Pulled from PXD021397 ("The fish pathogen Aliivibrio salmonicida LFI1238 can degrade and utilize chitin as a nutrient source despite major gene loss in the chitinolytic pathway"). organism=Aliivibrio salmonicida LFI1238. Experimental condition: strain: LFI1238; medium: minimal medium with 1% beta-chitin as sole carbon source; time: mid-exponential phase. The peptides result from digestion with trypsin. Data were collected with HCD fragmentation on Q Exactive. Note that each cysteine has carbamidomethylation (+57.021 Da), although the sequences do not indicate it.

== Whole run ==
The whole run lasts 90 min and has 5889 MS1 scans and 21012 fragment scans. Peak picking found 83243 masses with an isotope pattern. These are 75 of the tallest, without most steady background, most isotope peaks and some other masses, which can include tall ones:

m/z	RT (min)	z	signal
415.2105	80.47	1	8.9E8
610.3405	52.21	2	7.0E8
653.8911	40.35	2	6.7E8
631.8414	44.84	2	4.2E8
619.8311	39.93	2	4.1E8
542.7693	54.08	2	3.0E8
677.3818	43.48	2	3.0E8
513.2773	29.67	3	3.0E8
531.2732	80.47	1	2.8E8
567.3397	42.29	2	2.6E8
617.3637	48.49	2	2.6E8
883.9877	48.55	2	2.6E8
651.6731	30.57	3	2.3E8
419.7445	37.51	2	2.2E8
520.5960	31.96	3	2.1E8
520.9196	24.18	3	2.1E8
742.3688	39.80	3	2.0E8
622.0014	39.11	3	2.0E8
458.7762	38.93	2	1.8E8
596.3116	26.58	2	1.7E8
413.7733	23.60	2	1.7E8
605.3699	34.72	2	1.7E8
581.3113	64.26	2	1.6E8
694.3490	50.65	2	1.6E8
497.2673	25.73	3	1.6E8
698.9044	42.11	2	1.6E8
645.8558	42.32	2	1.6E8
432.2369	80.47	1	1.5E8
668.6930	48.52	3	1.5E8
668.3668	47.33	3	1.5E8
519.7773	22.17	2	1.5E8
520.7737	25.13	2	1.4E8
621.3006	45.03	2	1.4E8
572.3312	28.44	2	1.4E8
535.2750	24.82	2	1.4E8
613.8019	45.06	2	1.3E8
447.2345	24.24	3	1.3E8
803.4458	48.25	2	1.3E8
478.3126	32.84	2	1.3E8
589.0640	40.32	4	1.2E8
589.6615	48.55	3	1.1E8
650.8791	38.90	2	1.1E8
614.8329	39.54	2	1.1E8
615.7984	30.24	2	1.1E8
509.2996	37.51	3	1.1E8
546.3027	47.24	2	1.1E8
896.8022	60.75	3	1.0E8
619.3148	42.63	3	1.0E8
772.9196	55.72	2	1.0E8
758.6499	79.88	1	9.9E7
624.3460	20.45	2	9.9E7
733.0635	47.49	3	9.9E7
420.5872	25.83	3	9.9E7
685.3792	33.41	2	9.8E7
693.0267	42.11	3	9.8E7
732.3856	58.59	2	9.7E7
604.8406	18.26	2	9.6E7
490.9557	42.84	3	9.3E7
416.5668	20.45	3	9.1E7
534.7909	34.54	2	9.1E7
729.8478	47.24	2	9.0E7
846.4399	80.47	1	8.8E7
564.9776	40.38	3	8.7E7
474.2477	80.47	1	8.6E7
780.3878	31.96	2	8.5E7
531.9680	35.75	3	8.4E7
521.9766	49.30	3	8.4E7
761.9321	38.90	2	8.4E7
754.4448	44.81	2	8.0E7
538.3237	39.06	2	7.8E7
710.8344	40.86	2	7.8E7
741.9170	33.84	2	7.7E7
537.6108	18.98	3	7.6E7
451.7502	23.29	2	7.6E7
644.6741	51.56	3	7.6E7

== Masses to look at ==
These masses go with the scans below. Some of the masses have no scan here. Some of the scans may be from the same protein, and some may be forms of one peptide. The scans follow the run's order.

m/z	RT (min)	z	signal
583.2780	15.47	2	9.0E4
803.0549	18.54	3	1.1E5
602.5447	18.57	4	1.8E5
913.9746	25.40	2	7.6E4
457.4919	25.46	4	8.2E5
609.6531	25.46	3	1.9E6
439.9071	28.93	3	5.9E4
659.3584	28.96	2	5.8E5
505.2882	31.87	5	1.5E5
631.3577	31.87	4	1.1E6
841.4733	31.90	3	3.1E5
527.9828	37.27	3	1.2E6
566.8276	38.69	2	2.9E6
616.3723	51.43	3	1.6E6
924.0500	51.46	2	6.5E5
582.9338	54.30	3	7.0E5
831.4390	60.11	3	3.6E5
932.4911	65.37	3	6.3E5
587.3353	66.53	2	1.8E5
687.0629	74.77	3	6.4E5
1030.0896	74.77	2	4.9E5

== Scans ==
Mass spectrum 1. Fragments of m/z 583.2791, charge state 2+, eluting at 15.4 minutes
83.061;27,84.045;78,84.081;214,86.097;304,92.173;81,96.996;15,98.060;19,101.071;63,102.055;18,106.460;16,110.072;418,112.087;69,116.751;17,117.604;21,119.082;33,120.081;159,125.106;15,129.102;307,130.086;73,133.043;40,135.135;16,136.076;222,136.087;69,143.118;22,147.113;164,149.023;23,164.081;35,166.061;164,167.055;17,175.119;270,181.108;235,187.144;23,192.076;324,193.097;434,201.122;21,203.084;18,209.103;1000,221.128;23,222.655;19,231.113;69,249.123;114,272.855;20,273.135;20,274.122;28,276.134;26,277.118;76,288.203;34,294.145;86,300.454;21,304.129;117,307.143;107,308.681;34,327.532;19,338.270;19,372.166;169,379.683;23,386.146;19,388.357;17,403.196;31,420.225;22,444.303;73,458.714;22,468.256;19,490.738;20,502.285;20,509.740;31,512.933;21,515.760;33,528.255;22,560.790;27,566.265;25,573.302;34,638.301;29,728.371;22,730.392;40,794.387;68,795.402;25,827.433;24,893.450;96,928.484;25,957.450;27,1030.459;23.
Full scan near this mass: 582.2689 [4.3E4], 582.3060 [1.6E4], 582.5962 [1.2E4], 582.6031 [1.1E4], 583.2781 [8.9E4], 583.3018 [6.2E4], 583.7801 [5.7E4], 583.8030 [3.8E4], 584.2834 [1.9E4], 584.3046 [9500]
Match: AHYGVAM(ox)LCK
Chance of being right: 99%
What each peak is:
147.113	y1
307.143	y2
420.225	y3
638.301	y5
794.387	y7
957.450	y8
209.103	b2
372.166	b3
528.255	b5
129.102	y1-H2O
130.086	y1-NH3
403.196	y3-NH3
730.392	y7-CH4SO
893.450	y8-CH4SO
181.108	a2
274.122	int LC
84.081	imm. K-NH3
86.097	imm. L/I
110.072	imm. H
133.043	imm. C(cam)
136.076	imm. Y

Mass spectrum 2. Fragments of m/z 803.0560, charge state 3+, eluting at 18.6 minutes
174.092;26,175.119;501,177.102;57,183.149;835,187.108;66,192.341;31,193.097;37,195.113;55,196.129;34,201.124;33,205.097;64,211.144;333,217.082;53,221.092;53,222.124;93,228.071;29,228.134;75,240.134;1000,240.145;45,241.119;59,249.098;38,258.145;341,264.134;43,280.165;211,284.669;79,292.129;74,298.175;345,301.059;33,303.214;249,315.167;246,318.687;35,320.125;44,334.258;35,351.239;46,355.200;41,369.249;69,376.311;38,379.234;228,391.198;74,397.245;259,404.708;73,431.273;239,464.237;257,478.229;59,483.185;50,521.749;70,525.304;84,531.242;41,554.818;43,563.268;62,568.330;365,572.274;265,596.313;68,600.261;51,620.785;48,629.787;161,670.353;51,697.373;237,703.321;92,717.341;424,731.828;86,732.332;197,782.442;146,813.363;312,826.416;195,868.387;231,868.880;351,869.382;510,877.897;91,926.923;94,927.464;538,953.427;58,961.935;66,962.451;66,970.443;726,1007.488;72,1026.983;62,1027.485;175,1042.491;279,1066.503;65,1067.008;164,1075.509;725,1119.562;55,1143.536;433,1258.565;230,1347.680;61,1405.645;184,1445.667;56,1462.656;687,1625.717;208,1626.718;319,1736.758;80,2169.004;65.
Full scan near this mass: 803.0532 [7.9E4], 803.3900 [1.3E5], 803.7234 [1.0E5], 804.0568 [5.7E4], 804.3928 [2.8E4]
Match: KEPISVQYGFDTDTEEHQKR
Chance of being right: 99%
What each peak is:
175.119	y1
303.214	y2
431.273	y3
568.330	y4
284.669	y4++
697.373	y5
826.416	y6
927.464	y7
464.237	y7++
1042.491	y8
521.749	y8++
1143.536	y9
572.274	y9++
1258.565	y10
629.787	y10++
1405.645	y11
703.321	y11++
1462.656	y12
731.828	y12++
1625.717	y13
813.363	y13++
926.923	y15++
970.443	y16++
1026.983	y17++
1075.509	y18++
717.341	y18+++
258.145	b2
355.200	b3
782.442	b7
404.708	y6-H2O++
563.268	y9-H2O++
620.785	y10-H2O++
1736.758	y14-NH3
868.387	y14-H2O++
868.880	y14-NH3++
961.935	y16-NH3++
1066.503	y18-H2O++
240.134	b2-H2O
241.119	b2-NH3
318.687	b6-H2O++
732.332	b13-NH3++
177.102	int GF-CO
183.149	int PI-CO
187.108	int SV
193.097	int YG-CO
201.124	int IS
205.097	int GF
211.144	int PI
217.082	int DT
221.092	int YG
228.134	int VQ
264.134	int QY-CO
280.165	int PIS-H2O
292.129	int QY
298.175	int PIS
315.167	int SVQ
320.125	int GFD
391.198	int VQY
397.245	int PISV
478.229	int SVQY
483.185	int YGFD
525.304	int PISVQ
869.382	y14-NH3++ M+1
1626.718	y13 M+1

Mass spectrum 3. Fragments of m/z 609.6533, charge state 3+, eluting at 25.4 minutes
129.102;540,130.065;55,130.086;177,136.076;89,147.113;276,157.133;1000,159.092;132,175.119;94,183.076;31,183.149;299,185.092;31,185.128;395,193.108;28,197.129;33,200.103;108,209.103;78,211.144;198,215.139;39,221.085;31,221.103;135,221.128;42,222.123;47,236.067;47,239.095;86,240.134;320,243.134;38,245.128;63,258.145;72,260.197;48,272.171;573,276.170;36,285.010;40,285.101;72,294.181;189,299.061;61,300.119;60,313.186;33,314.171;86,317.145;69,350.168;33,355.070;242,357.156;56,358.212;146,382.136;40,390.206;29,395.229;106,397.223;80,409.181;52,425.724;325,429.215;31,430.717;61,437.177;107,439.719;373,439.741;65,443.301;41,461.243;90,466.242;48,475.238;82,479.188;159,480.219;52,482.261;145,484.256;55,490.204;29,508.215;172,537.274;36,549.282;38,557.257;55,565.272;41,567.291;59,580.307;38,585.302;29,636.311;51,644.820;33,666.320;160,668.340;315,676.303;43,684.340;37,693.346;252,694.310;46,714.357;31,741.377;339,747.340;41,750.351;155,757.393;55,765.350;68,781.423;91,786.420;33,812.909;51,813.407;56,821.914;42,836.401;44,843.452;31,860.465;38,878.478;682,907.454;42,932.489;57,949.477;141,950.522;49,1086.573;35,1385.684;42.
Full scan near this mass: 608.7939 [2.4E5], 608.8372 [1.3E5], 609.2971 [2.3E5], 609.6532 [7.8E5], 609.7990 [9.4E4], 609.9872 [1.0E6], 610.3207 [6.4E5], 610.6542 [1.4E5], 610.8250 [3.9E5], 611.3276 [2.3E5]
Match: AIEKPSDHAPIWSTFK
Chance of being right: 99%
What each peak is:
147.113	y1
294.181	y2
395.229	y3
482.261	y4
668.340	y5
781.423	y6
878.478	y7
439.741	y7++
1086.573	y9
644.820	y11++
1385.684	y12
693.346	y12++
757.393	y13++
821.914	y14++
185.128	b2
314.171	b3
741.377	b7
439.719	b8++
949.477	b9
475.238	b9++
580.307	b11++
129.102	y1-H2O
130.086	y1-NH3
276.170	y2-H2O
860.465	y7-H2O
932.489	y8-NH3
636.311	y11-NH3++
684.340	y12-H2O++
812.909	y14-H2O++
813.407	y14-NH3++
430.717	b8-H2O++
157.133	a2
183.149	int PI-CO
185.092	int PS
209.103	int HA
211.144	int PI
215.139	int IE-CO
240.134	int EK-H2O
243.134	int IE
258.145	int EK
300.119	int PSD
313.186	int KPS
397.223	int PIW
437.177	int PSDH
484.256	int PIWS
508.215	int PSDHA
585.302	int PIWST
159.092	imm. W

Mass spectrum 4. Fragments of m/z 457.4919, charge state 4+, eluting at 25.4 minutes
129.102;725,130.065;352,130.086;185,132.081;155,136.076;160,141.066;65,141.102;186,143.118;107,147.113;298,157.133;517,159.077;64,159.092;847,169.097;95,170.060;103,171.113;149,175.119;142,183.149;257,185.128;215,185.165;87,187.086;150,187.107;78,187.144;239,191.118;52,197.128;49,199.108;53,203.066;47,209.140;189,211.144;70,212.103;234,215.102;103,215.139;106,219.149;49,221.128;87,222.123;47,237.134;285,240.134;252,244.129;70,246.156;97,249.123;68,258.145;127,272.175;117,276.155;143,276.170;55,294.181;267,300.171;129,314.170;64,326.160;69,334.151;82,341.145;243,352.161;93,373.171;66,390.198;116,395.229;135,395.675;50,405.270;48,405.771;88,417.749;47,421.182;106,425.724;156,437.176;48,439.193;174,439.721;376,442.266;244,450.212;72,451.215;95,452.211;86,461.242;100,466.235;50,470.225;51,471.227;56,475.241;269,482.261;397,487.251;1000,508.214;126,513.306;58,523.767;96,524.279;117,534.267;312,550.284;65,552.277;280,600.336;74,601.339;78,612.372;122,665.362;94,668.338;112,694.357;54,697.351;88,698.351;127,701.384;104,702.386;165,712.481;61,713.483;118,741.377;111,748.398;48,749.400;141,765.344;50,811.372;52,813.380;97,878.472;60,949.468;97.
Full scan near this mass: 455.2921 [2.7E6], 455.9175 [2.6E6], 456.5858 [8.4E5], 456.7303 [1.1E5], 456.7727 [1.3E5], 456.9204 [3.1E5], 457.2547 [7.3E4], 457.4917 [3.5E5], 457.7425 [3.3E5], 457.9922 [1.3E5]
Same neutral mass as scan 3, in a different charge state and at about the same time. Shared peaks include scan 3's b9, b9++, y1, y2, y3, y4, y5 and y7.
Match: AIEKPSDHAPIWSTFK
Chance of being right: 99%
What each peak is:
147.113	y1
294.181	y2
395.229	y3
482.261	y4
668.338	y5
878.472	y7
185.128	b2
314.170	b3
442.266	b4
741.377	b7
439.721	b8++
949.468	b9
475.241	b9++
523.767	b10++
129.102	y1-H2O
130.086	y1-NH3
276.170	y2-H2O
326.160	y5-NH3++
466.235	b9-H2O++
157.133	a2
421.182	int DHAP
437.176	int PSDH
508.214	int PSDHA
159.092	imm. W
Probable second peptide in the scan: HVDSLITIPNEK (3+), giving b2 237.134, y2 276.155, b3 352.161, y3 390.198, b4 439.193, y4 487.251, b5 552.277, y5 600.336, b6 665.362, y6 701.384

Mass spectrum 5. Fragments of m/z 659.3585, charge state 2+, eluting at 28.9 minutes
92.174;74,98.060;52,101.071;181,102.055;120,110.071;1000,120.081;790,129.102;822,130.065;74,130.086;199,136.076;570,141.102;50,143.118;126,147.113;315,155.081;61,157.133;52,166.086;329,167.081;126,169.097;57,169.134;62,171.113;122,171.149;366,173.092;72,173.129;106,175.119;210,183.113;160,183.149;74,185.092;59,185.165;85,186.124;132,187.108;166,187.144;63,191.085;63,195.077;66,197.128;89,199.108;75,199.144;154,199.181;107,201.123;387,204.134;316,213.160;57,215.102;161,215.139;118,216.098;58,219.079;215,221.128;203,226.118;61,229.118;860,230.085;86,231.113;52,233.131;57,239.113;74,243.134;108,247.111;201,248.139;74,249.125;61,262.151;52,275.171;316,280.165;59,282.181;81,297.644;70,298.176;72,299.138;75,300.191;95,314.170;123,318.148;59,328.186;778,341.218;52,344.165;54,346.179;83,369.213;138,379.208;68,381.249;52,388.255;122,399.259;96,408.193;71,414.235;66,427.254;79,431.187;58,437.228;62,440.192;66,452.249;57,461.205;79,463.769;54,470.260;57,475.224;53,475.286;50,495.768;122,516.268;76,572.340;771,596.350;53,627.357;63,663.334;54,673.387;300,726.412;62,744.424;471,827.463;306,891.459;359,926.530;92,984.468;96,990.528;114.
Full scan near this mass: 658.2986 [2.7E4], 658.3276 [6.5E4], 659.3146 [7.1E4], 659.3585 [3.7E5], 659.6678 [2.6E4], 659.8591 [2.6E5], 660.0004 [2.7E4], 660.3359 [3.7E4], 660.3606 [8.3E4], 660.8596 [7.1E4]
Match: IDVVM(ox)ATPSLAGK
Chance of being right: 99%
What each peak is:
147.113	y1
204.134	y2
275.171	y3
388.255	y4
475.286	y5
572.340	y6
673.387	y7
744.424	y8
891.459	y9
990.528	y10
495.768	y10++
229.118	b2
328.186	b3
427.254	b4
129.102	y1-H2O
130.086	y1-NH3
186.124	y2-H2O
187.108	y2-NH3
726.412	y8-H2O
827.463	y9-CH4SO
437.228	y9-H2O++
926.530	y10-CH4SO
463.769	y10-CH4SO++
201.123	a2
300.191	a3
399.259	a4
627.357	p-CH4SO++
280.165	int PSL-H2O
298.176	int PSL
314.170	int DVV
318.148	int VM(ox)A
346.179	int VVM(ox)
369.213	int PSLA
461.205	int DVVM(ox)

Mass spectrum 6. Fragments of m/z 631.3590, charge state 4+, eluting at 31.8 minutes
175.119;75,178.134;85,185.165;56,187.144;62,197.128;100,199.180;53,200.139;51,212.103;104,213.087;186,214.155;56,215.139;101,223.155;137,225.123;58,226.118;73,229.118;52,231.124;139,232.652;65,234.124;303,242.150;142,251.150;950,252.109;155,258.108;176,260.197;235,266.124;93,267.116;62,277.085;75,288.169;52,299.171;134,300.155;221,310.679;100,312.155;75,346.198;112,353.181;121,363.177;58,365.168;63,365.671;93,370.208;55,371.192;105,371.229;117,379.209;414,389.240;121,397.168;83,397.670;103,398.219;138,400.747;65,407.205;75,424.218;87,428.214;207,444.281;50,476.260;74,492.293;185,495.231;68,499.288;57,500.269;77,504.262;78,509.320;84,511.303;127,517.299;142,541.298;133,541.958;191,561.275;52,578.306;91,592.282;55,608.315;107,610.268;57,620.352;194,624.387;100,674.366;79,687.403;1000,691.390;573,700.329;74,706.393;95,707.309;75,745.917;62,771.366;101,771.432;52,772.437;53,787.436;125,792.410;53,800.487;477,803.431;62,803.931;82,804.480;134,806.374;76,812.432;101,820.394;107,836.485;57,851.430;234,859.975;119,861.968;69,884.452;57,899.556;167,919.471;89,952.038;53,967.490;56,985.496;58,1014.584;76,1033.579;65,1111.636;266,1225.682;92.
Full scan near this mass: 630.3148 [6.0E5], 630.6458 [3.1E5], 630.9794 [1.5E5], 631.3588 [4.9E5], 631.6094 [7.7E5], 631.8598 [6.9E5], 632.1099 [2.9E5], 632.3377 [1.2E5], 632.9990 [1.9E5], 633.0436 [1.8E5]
Match: LHQLQAIIDKHNPDVIGLQEIK
Chance of being right: 99%
What each peak is:
260.197	y2
389.240	y3
517.299	y4
687.403	y6
800.487	y7
400.747	y7++
899.556	y8
1014.584	y9
1111.636	y10
1225.682	y11
745.917	y13++
803.431	y14++
859.975	y15++
952.038	y17++
251.150	b2
379.209	b3
492.293	b4
620.352	b5
310.679	b5++
691.390	b6
346.198	b6++
804.480	b7
706.393	b12++
812.432	b14++
541.958	b14+++
861.968	b15++
371.229	y3-H2O
499.288	y4-H2O
500.269	y4-NH3
674.366	b6-NH3
223.155	a2
212.103	int NP
213.087	int PD
214.155	int QL-CO
229.118	int ID
242.150	int QL
252.109	int HN
258.108	int QE
266.124	int HQ
299.171	int GLQ
312.155	int PDV
353.181	int LQE-H2O
370.208	int QLQ
371.192	int LQE
428.214	int GLQE
495.231	int DKHN
803.931	y14++ M+1

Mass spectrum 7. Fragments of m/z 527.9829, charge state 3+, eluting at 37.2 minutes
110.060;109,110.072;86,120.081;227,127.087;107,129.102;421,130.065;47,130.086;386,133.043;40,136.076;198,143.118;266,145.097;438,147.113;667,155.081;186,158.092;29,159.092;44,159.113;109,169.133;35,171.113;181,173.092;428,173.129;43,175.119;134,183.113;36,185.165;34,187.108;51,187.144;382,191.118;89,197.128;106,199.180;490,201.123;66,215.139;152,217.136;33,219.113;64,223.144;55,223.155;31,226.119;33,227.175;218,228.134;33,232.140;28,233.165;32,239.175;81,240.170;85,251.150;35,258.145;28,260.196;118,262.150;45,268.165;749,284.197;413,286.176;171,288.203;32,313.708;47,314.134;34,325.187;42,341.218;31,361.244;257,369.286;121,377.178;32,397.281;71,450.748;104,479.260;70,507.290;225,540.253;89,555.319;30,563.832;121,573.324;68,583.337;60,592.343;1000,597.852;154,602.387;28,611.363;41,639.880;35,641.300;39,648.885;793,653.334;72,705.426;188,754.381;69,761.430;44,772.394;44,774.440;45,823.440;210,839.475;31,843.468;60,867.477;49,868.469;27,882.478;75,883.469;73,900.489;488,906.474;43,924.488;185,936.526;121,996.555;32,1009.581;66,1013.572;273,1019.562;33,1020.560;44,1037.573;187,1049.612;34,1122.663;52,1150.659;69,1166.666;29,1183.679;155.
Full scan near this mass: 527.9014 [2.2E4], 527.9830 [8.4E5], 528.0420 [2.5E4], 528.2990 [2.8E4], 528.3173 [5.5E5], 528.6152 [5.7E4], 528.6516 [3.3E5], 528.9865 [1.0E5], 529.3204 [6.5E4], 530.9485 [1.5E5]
Match: ATILGLLGNRPDTIK
Chance of being right: 99%
What each peak is:
147.113	y1
260.196	y2
361.244	y3
573.324	y5
843.468	y7
900.489	y8
450.748	y8++
1013.572	y9
507.290	y9++
563.832	y10++
1183.679	y11
592.343	y11++
648.885	y12++
705.426	y13++
173.092	b2
286.176	b3
129.102	y1-H2O
130.086	y1-NH3
555.319	y5-H2O
882.478	y8-H2O
883.469	y8-NH3
996.555	y9-NH3
583.337	y11-H2O++
639.880	y12-H2O++
155.081	b2-H2O
268.165	b3-H2O
145.097	a2
143.118	int LG-CO
171.113	int LG
187.144	int TI-CO
197.128	int TI-H2O
199.180	int IL-CO
215.139	int TI
227.175	int IL
284.197	int ILG
314.134	int PDT
341.218	int GLLG
397.281	int ILGL

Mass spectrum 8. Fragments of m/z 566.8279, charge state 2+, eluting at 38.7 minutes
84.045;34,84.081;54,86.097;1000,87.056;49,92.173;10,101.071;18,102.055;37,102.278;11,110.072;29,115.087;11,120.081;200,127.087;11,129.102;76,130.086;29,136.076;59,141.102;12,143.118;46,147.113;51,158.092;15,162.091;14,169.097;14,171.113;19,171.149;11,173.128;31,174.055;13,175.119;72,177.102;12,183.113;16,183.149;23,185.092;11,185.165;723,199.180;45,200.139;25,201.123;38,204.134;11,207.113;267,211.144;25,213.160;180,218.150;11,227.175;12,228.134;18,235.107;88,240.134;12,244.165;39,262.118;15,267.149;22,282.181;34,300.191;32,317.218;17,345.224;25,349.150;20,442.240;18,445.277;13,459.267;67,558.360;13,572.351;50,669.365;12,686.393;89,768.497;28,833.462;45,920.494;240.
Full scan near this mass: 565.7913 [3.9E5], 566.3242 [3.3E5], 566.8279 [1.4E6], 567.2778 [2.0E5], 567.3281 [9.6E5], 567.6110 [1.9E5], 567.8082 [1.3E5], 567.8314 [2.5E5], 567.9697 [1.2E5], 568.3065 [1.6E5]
Match: VISFNINGLR
Chance of being right: 99%
What each peak is:
175.119	y1
345.224	y3
459.267	y4
572.351	y5
686.393	y6
833.462	y7
920.494	y8
213.160	b2
300.191	b3
158.092	y1-NH3
442.240	y4-NH3
669.365	y6-NH3
282.181	b3-H2O
185.165	a2
143.118	int GL-CO
171.113	int GL
173.128	int IS-CO
183.113	int IS-H2O
200.139	int NI-CO
201.123	int IS
207.113	int SF-CO
228.134	int NI
235.107	int SF
262.118	int FN
349.150	int SFN
86.097	imm. L/I
87.056	imm. N
120.081	imm. F

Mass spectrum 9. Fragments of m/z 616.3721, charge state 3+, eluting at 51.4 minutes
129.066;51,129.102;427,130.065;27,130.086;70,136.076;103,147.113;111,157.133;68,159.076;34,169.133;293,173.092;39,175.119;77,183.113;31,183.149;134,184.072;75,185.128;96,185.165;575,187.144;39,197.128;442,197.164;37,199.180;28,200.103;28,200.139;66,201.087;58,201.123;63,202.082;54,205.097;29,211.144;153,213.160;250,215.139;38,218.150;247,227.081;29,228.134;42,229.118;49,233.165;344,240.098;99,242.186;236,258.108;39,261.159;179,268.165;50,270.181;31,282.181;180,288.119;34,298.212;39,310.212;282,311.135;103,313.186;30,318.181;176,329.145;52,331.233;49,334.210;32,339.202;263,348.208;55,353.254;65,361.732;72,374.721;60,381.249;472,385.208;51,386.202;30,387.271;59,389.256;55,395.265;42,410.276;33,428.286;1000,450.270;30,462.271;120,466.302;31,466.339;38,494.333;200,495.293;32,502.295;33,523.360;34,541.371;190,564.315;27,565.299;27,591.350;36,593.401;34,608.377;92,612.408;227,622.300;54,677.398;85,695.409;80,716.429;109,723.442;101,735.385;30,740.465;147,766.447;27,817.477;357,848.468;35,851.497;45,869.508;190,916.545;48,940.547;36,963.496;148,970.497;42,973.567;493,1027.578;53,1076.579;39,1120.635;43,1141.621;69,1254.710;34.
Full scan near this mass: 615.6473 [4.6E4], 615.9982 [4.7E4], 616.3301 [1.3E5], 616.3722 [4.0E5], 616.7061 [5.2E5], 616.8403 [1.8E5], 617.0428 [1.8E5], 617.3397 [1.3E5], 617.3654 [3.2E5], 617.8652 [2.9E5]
Match: IVPVIAINSAEQALPLAK
Chance of being right: 99%
What each peak is:
147.113	y1
218.150	y2
331.233	y3
428.286	y4
541.371	y5
612.408	y6
740.465	y7
869.508	y8
940.547	y9
1027.578	y10
1141.621	y11
1254.710	y12
213.160	b2
310.212	b3
593.401	b6
129.102	y1-H2O
130.086	y1-NH3
200.139	y2-H2O
201.123	y2-NH3
410.276	y4-H2O
723.442	y7-NH3
851.497	y8-H2O
185.165	a2
282.181	int ALP
288.119	int SAE
298.212	int IAI
311.135	int AEQ-H2O
313.186	int QAL
329.145	int AEQ
381.249	int PVIA
386.202	int AINS
395.265	int ALPL
494.333	int PVIAI
608.377	int PVIAIN
Probable second peptide in the scan: LFGVTTLDVIR (2+), giving y1 175.119, b2 261.159, b3 318.181, y3 387.271, y4 502.295, y6 716.429, y7 817.477, y8 916.545, y9 973.567, y10 1120.635

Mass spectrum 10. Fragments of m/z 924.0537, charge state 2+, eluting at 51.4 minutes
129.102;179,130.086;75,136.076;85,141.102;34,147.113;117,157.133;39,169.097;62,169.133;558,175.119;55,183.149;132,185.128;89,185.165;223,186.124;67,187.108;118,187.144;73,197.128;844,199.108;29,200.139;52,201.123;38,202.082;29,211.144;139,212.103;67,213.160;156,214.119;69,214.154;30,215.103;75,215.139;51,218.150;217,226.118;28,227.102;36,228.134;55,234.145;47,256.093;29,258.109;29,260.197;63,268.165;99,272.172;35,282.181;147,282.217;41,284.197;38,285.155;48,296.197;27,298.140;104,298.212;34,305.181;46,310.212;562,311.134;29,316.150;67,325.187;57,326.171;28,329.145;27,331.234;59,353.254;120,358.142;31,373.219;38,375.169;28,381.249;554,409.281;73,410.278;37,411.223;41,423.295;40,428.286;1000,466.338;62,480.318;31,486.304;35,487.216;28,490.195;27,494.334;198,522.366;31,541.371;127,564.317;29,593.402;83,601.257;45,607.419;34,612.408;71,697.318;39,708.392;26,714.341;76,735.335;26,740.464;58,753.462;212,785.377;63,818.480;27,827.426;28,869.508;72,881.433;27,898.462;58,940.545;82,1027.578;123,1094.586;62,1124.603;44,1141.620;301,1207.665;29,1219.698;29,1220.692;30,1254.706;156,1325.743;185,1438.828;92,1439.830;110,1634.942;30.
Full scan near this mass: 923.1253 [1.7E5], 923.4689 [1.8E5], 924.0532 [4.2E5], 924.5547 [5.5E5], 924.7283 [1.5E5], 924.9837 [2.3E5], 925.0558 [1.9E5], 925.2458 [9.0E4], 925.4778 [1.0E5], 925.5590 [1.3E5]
The same neutral mass as scan 9, at another charge and at about the same time. Recurring here: scan 9's y5, y6, y7, y8, y9, y10, y11 and y12.
Match: IVPVIAINSAEQALPLAK
Chance of being right: 99%
What each peak is:
147.113	y1
218.150	y2
331.234	y3
428.286	y4
541.371	y5
612.408	y6
740.464	y7
869.508	y8
940.545	y9
1027.578	y10
1141.620	y11
1254.706	y12
1325.743	y13
1438.828	y14
1634.942	y16
213.160	b2
310.212	b3
409.281	b4
522.366	b5
593.402	b6
129.102	y1-H2O
130.086	y1-NH3
200.139	y2-H2O
201.123	y2-NH3
410.278	y4-H2O
1124.603	y11-NH3
185.165	a2
282.217	a3
282.181	int ALP
284.197	int VIA
296.197	int VPV
298.212	int IAI
311.134	int AEQ-H2O
329.145	int AEQ
381.249	int PVIA
494.334	int PVIAI
1439.830	y14 M+1

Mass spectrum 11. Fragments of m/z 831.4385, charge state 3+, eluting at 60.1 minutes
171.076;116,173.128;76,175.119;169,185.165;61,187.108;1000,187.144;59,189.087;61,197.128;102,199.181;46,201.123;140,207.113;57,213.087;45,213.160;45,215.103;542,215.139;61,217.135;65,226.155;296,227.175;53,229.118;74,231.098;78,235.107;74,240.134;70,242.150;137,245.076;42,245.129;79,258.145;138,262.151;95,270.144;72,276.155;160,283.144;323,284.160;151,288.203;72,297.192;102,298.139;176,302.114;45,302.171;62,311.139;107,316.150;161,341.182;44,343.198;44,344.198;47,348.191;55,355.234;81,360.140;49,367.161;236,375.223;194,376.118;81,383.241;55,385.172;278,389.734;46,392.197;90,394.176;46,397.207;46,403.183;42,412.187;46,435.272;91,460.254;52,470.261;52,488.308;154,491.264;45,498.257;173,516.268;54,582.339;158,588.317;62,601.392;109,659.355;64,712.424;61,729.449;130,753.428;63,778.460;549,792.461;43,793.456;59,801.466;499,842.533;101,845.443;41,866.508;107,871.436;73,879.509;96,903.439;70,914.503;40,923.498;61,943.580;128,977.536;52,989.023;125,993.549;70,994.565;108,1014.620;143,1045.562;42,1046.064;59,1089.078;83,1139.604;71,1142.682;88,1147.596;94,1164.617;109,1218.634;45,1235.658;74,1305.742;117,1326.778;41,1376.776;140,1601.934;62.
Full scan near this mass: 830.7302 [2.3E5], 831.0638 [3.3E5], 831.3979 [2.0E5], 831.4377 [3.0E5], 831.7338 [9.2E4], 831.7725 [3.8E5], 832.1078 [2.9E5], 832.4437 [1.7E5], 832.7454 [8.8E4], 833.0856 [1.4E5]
Match: DVTSLMEDPKAYQATIQLLVEK
Chance of being right: 99%
What each peak is:
276.155	y2
375.223	y3
488.308	y4
601.392	y5
729.449	y6
842.533	y7
943.580	y8
1014.620	y9
1142.682	y10
1305.742	y11
1376.776	y12
1601.934	y14
801.466	y14++
923.498	y16++
989.023	y17++
1045.562	y18++
1089.078	y19++
1139.604	y20++
215.103	b2
316.150	b3
403.183	b4
516.268	b5
258.145	y2-H2O
712.424	y6-NH3
792.461	y14-H2O++
914.503	y16-H2O++
298.139	b3-H2O
385.172	b4-H2O
498.257	b5-H2O
187.108	a2
171.076	int TS-H2O
173.128	int VT-CO
185.165	int LV-CO
187.144	int TI-CO
189.087	int TS
197.128	int TI-H2O
199.181	int LL-CO
201.123	int VT
207.113	int AY-CO
213.087	int DP
213.160	int LV
215.139	int TI
226.155	int PK
227.175	int LL
229.118	int VE
235.107	int AY
242.150	int IQ
245.076	int ED
284.160	int TSL-H2O
297.192	int PKA
302.171	int TSL
341.182	int DPK
343.198	int TIQ
355.234	int IQL
376.118	int MED
460.254	int PKAY
491.264	int KAYQ
588.317	int PKAYQ
659.355	int PKAYQA
1046.064	y18++ M+1
Probable second peptide in the scan: FYTEEGNWDLAGNNTPVFFLR (3+), giving y1 175.119, y2 288.203, b2 311.139, b3 412.187, y3 435.272, y4 582.339, y6 778.460, y7 879.509, y8 993.549, y10 1164.617, y11 1235.658

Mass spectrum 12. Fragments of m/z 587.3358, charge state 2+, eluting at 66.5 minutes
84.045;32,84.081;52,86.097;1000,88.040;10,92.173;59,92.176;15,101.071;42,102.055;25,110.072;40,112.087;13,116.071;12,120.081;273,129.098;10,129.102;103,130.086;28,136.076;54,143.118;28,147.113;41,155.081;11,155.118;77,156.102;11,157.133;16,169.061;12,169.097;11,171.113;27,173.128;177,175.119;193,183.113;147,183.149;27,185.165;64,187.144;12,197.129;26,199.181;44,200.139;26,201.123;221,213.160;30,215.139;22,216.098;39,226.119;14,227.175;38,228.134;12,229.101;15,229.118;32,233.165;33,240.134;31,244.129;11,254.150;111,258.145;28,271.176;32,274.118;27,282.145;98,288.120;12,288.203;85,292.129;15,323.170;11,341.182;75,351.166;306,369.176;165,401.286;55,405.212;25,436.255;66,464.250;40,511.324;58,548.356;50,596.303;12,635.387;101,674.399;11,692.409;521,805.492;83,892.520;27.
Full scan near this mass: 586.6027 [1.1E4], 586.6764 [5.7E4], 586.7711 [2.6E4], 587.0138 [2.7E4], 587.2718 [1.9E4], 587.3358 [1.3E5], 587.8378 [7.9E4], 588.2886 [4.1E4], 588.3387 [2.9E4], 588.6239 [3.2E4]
Match: (pyro)-QGLSLGSFILR
Chance of being right: 99%
What each peak is:
175.119	y1
288.203	y2
401.286	y3
548.356	y4
635.387	y5
692.409	y6
805.492	y7
892.520	y8
169.061	b2
282.145	b3
369.176	b4
271.176	y2-NH3
674.399	y6-H2O
351.166	b4-H2O
464.250	b5-H2O
84.045	a1
254.150	a3
341.182	a4
143.118	int GL-CO
171.113	int GL
173.128	int LS-CO
183.113	int LS-H2O
199.181	int IL-CO
201.123	int LS
227.175	int IL
240.134	int GLS-H2O
258.145	int GLS
274.118	int GSF-H2O
292.129	int GSF
405.212	int LGSF
86.097	imm. L/I
101.071	imm. Q
112.087	imm. R-NH3
120.081	imm. F

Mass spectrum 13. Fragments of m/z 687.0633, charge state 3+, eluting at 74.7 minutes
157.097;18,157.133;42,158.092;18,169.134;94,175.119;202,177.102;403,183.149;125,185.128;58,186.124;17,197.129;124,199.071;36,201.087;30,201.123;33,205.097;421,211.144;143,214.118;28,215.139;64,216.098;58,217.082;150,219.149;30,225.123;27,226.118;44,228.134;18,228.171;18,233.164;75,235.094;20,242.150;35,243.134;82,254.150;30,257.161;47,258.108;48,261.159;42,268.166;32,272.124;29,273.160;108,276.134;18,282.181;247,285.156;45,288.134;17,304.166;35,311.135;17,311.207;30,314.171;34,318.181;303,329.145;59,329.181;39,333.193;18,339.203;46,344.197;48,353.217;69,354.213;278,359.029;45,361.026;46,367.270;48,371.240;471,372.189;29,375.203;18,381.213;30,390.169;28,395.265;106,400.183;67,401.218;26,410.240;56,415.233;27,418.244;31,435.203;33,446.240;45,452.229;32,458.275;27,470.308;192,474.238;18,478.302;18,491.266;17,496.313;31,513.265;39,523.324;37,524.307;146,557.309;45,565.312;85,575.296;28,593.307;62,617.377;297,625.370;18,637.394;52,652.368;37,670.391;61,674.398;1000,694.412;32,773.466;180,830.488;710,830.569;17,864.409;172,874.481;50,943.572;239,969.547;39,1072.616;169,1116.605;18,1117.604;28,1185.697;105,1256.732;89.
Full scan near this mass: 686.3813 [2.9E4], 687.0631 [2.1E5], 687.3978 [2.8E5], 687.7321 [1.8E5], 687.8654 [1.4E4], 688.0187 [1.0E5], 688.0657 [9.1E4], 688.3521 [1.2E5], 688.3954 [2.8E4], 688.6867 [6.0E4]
Match: GFLFGAPLALELGVGFVPVR
Chance of being right: 99%
What each peak is:
175.119	y1
371.240	y3
186.124	y3++
470.308	y4
617.377	y5
674.398	y6
773.466	y7
830.488	y8
943.572	y9
1072.616	y10
1185.697	y11
1256.732	y12
205.097	b2
318.181	b3
593.307	b6
874.481	b9
1116.605	b11
158.092	y1-NH3
257.161	y2-NH3
354.213	y3-NH3
575.296	b6-H2O
969.547	b10-H2O
177.102	a2
565.312	a6
157.097	int GV
157.133	int LA-CO
169.134	int VP-CO
183.149	int PL-CO
185.128	int LA
197.129	int VP
211.144	int PL
214.118	int GVG
215.139	int LE-CO
225.123	int LE-H2O
226.118	int GAP
233.164	int FL-CO
243.134	int LE
261.159	int FL
276.134	int FGA
282.181	int APL
304.166	int VGF
314.171	int ALE
339.203	int GAPL
344.197	int FVP
353.217	int APLA
395.265	int PLAL
401.218	int GFVP
524.307	int PLALE
637.394	int PLALEL
Probable second peptide in the scan: GAEAALSALEM(ox)INVLSQIES (3+), giving y2 235.094, b3 258.108, b4 329.145, b5 400.183, b6 513.265

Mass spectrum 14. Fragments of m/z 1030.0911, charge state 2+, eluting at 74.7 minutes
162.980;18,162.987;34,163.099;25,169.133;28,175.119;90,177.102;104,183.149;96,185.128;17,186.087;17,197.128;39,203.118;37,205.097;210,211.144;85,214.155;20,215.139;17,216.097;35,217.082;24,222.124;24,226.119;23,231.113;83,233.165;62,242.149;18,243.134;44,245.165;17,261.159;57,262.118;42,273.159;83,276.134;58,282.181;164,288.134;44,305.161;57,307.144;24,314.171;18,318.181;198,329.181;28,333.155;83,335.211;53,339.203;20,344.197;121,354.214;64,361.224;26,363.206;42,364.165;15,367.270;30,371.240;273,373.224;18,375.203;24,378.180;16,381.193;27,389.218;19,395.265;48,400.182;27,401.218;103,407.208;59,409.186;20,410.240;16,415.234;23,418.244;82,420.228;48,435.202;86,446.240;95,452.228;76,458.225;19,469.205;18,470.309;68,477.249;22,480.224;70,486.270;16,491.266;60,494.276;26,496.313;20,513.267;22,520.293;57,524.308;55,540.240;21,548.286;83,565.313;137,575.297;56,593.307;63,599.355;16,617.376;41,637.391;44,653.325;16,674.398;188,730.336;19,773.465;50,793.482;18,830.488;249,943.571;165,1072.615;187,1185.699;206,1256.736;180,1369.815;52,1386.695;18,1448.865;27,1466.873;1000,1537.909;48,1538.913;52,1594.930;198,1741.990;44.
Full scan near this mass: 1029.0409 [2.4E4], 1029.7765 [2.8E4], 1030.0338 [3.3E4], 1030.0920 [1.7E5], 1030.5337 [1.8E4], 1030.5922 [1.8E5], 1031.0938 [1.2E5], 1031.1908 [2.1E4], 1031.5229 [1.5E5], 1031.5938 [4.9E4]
Same neutral mass as scan 13, at another charge and at about the same time. The peaks in common include scan 13's y5, y6, y7, y8, y9, y10, y11 and y12.
Match: GFLFGAPLALELGVGFVPVR
Chance of being right: 99%
What each peak is:
175.119	y1
371.240	y3
470.309	y4
617.376	y5
674.398	y6
773.465	y7
830.488	y8
943.571	y9
1072.615	y10
1185.699	y11
1256.736	y12
1369.815	y13
1466.873	y14
1537.909	y15
1594.930	y16
1741.990	y17
205.097	b2
318.181	b3
593.307	b6
354.214	y3-NH3
1448.865	y14-H2O
575.297	b6-H2O
177.102	a2
565.313	a6
169.133	int VP-CO
183.149	int PL-CO
185.128	int LA
197.128	int VP
211.144	int PL
215.139	int LE-CO
226.119	int GAP
233.165	int FL-CO
243.134	int LE
261.159	int FL
276.134	int FGA
282.181	int APL
314.171	int ALE
339.203	int GAPL
344.197	int FVP
389.218	int LFGA
395.265	int PLAL
401.218	int GFVP
524.308	int PLALE
637.391	int PLALEL
1538.913	y15 M+1

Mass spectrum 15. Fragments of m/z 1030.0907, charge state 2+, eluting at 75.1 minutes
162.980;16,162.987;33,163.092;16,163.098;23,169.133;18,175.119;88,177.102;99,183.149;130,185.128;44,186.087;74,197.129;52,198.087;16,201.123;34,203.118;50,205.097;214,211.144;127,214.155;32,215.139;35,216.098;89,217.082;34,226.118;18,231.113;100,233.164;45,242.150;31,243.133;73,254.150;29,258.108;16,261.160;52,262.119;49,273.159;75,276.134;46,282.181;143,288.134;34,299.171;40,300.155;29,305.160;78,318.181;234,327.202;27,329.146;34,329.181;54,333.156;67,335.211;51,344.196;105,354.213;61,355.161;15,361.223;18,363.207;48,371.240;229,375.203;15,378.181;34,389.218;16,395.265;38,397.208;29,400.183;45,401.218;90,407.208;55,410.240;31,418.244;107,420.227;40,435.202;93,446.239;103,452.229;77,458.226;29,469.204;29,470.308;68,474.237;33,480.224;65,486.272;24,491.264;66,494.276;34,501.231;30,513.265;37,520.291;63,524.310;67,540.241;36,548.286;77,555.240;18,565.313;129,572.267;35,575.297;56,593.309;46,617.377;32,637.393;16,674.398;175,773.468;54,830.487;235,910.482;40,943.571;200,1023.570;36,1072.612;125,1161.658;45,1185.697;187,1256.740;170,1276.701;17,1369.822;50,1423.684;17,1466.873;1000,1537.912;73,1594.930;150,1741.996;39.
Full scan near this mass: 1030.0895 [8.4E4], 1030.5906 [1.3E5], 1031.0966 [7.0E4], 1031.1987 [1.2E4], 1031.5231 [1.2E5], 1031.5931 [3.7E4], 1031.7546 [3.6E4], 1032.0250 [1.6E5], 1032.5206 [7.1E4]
Same precursor as scan 14 and at about the same time. Shared peaks include scan 14's y10, y11, y12, y13, y14, y15, y16 and y17.
Match: GFLFGAPLALELGVGFVPVR
Chance of being right: 99%
What each peak is:
175.119	y1
371.240	y3
470.308	y4
617.377	y5
674.398	y6
773.468	y7
830.487	y8
943.571	y9
1072.612	y10
1185.697	y11
1256.740	y12
1369.822	y13
1466.873	y14
1537.912	y15
1594.930	y16
1741.996	y17
205.097	b2
318.181	b3
593.309	b6
354.213	y3-NH3
575.297	b6-H2O
177.102	a2
565.313	a6
169.133	int VP-CO
183.149	int PL-CO
185.128	int LA
197.129	int VP
211.144	int PL
215.139	int LE-CO
226.118	int GAP
233.164	int FL-CO
243.133	int LE
261.160	int FL
276.134	int FGA
282.181	int APL
300.155	int ELG
327.202	int LGVG
344.196	int FVP
389.218	int LFGA
395.265	int PLAL
401.218	int GFVP
524.310	int PLALE
637.393	int PLALEL

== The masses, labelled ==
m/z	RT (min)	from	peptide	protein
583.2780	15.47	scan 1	AHYGVAM(ox)LCK	xthA
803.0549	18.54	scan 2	KEPISVQYGFDTDTEEHQKR	xthA
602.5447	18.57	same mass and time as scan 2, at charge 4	KEPISVQYGFDTDTEEHQKR	xthA
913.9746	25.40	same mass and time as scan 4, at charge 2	AIEKPSDHAPIWSTFK	xthA
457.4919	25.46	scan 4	AIEKPSDHAPIWSTFK	xthA
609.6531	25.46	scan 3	AIEKPSDHAPIWSTFK	xthA
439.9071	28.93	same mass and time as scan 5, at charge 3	IDVVM(ox)ATPSLAGK	xthA
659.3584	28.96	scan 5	IDVVM(ox)ATPSLAGK	xthA
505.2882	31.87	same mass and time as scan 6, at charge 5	LHQLQAIIDKHNPDVIGLQEIK	xthA
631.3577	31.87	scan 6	LHQLQAIIDKHNPDVIGLQEIK	xthA
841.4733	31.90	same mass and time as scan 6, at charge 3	LHQLQAIIDKHNPDVIGLQEIK	xthA
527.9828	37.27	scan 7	ATILGLLGNRPDTIK	sdaA
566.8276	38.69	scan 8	VISFNINGLR	xthA
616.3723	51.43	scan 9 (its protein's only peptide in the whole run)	IVPVIAINSAEQALPLAK	2-dehydro-3-deoxy-phosphogluconate aldolase (B6ERT4) (rests on one peptide)
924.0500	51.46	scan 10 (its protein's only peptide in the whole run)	IVPVIAINSAEQALPLAK	2-dehydro-3-deoxy-phosphogluconate aldolase (B6ERT4) (rests on one peptide)
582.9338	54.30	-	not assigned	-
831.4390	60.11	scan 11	DVTSLMEDPKAYQATIQLLVEK	apt
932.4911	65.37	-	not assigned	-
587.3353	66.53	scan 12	(pyro)-QGLSLGSFILR	sdaA
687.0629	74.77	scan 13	GFLFGAPLALELGVGFVPVR	apt
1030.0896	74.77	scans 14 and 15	GFLFGAPLALELGVGFVPVR	apt

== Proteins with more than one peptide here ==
- Scans 1, 2, 3, 4, 5, 6 and 8: 6 peptides of Exodeoxyribonuclease III (xthA, B6EH65). These scans cover residues 3-12, 15-36, 61-90, 229-241 and 253-268 of its 268 residues.
- Scans 7 and 12: 2 peptides of L-serine dehydratase (sdaA, B6EPW8). These scans cover residues 65-79 and 185-195 of its 458 residues.
- Scans 11, 13, 14 and 15: 2 peptides of Adenine phosphoribosyltransferase (apt, B6EJ41). These scans cover residues 28-49 and 65-84 of its 181 residues.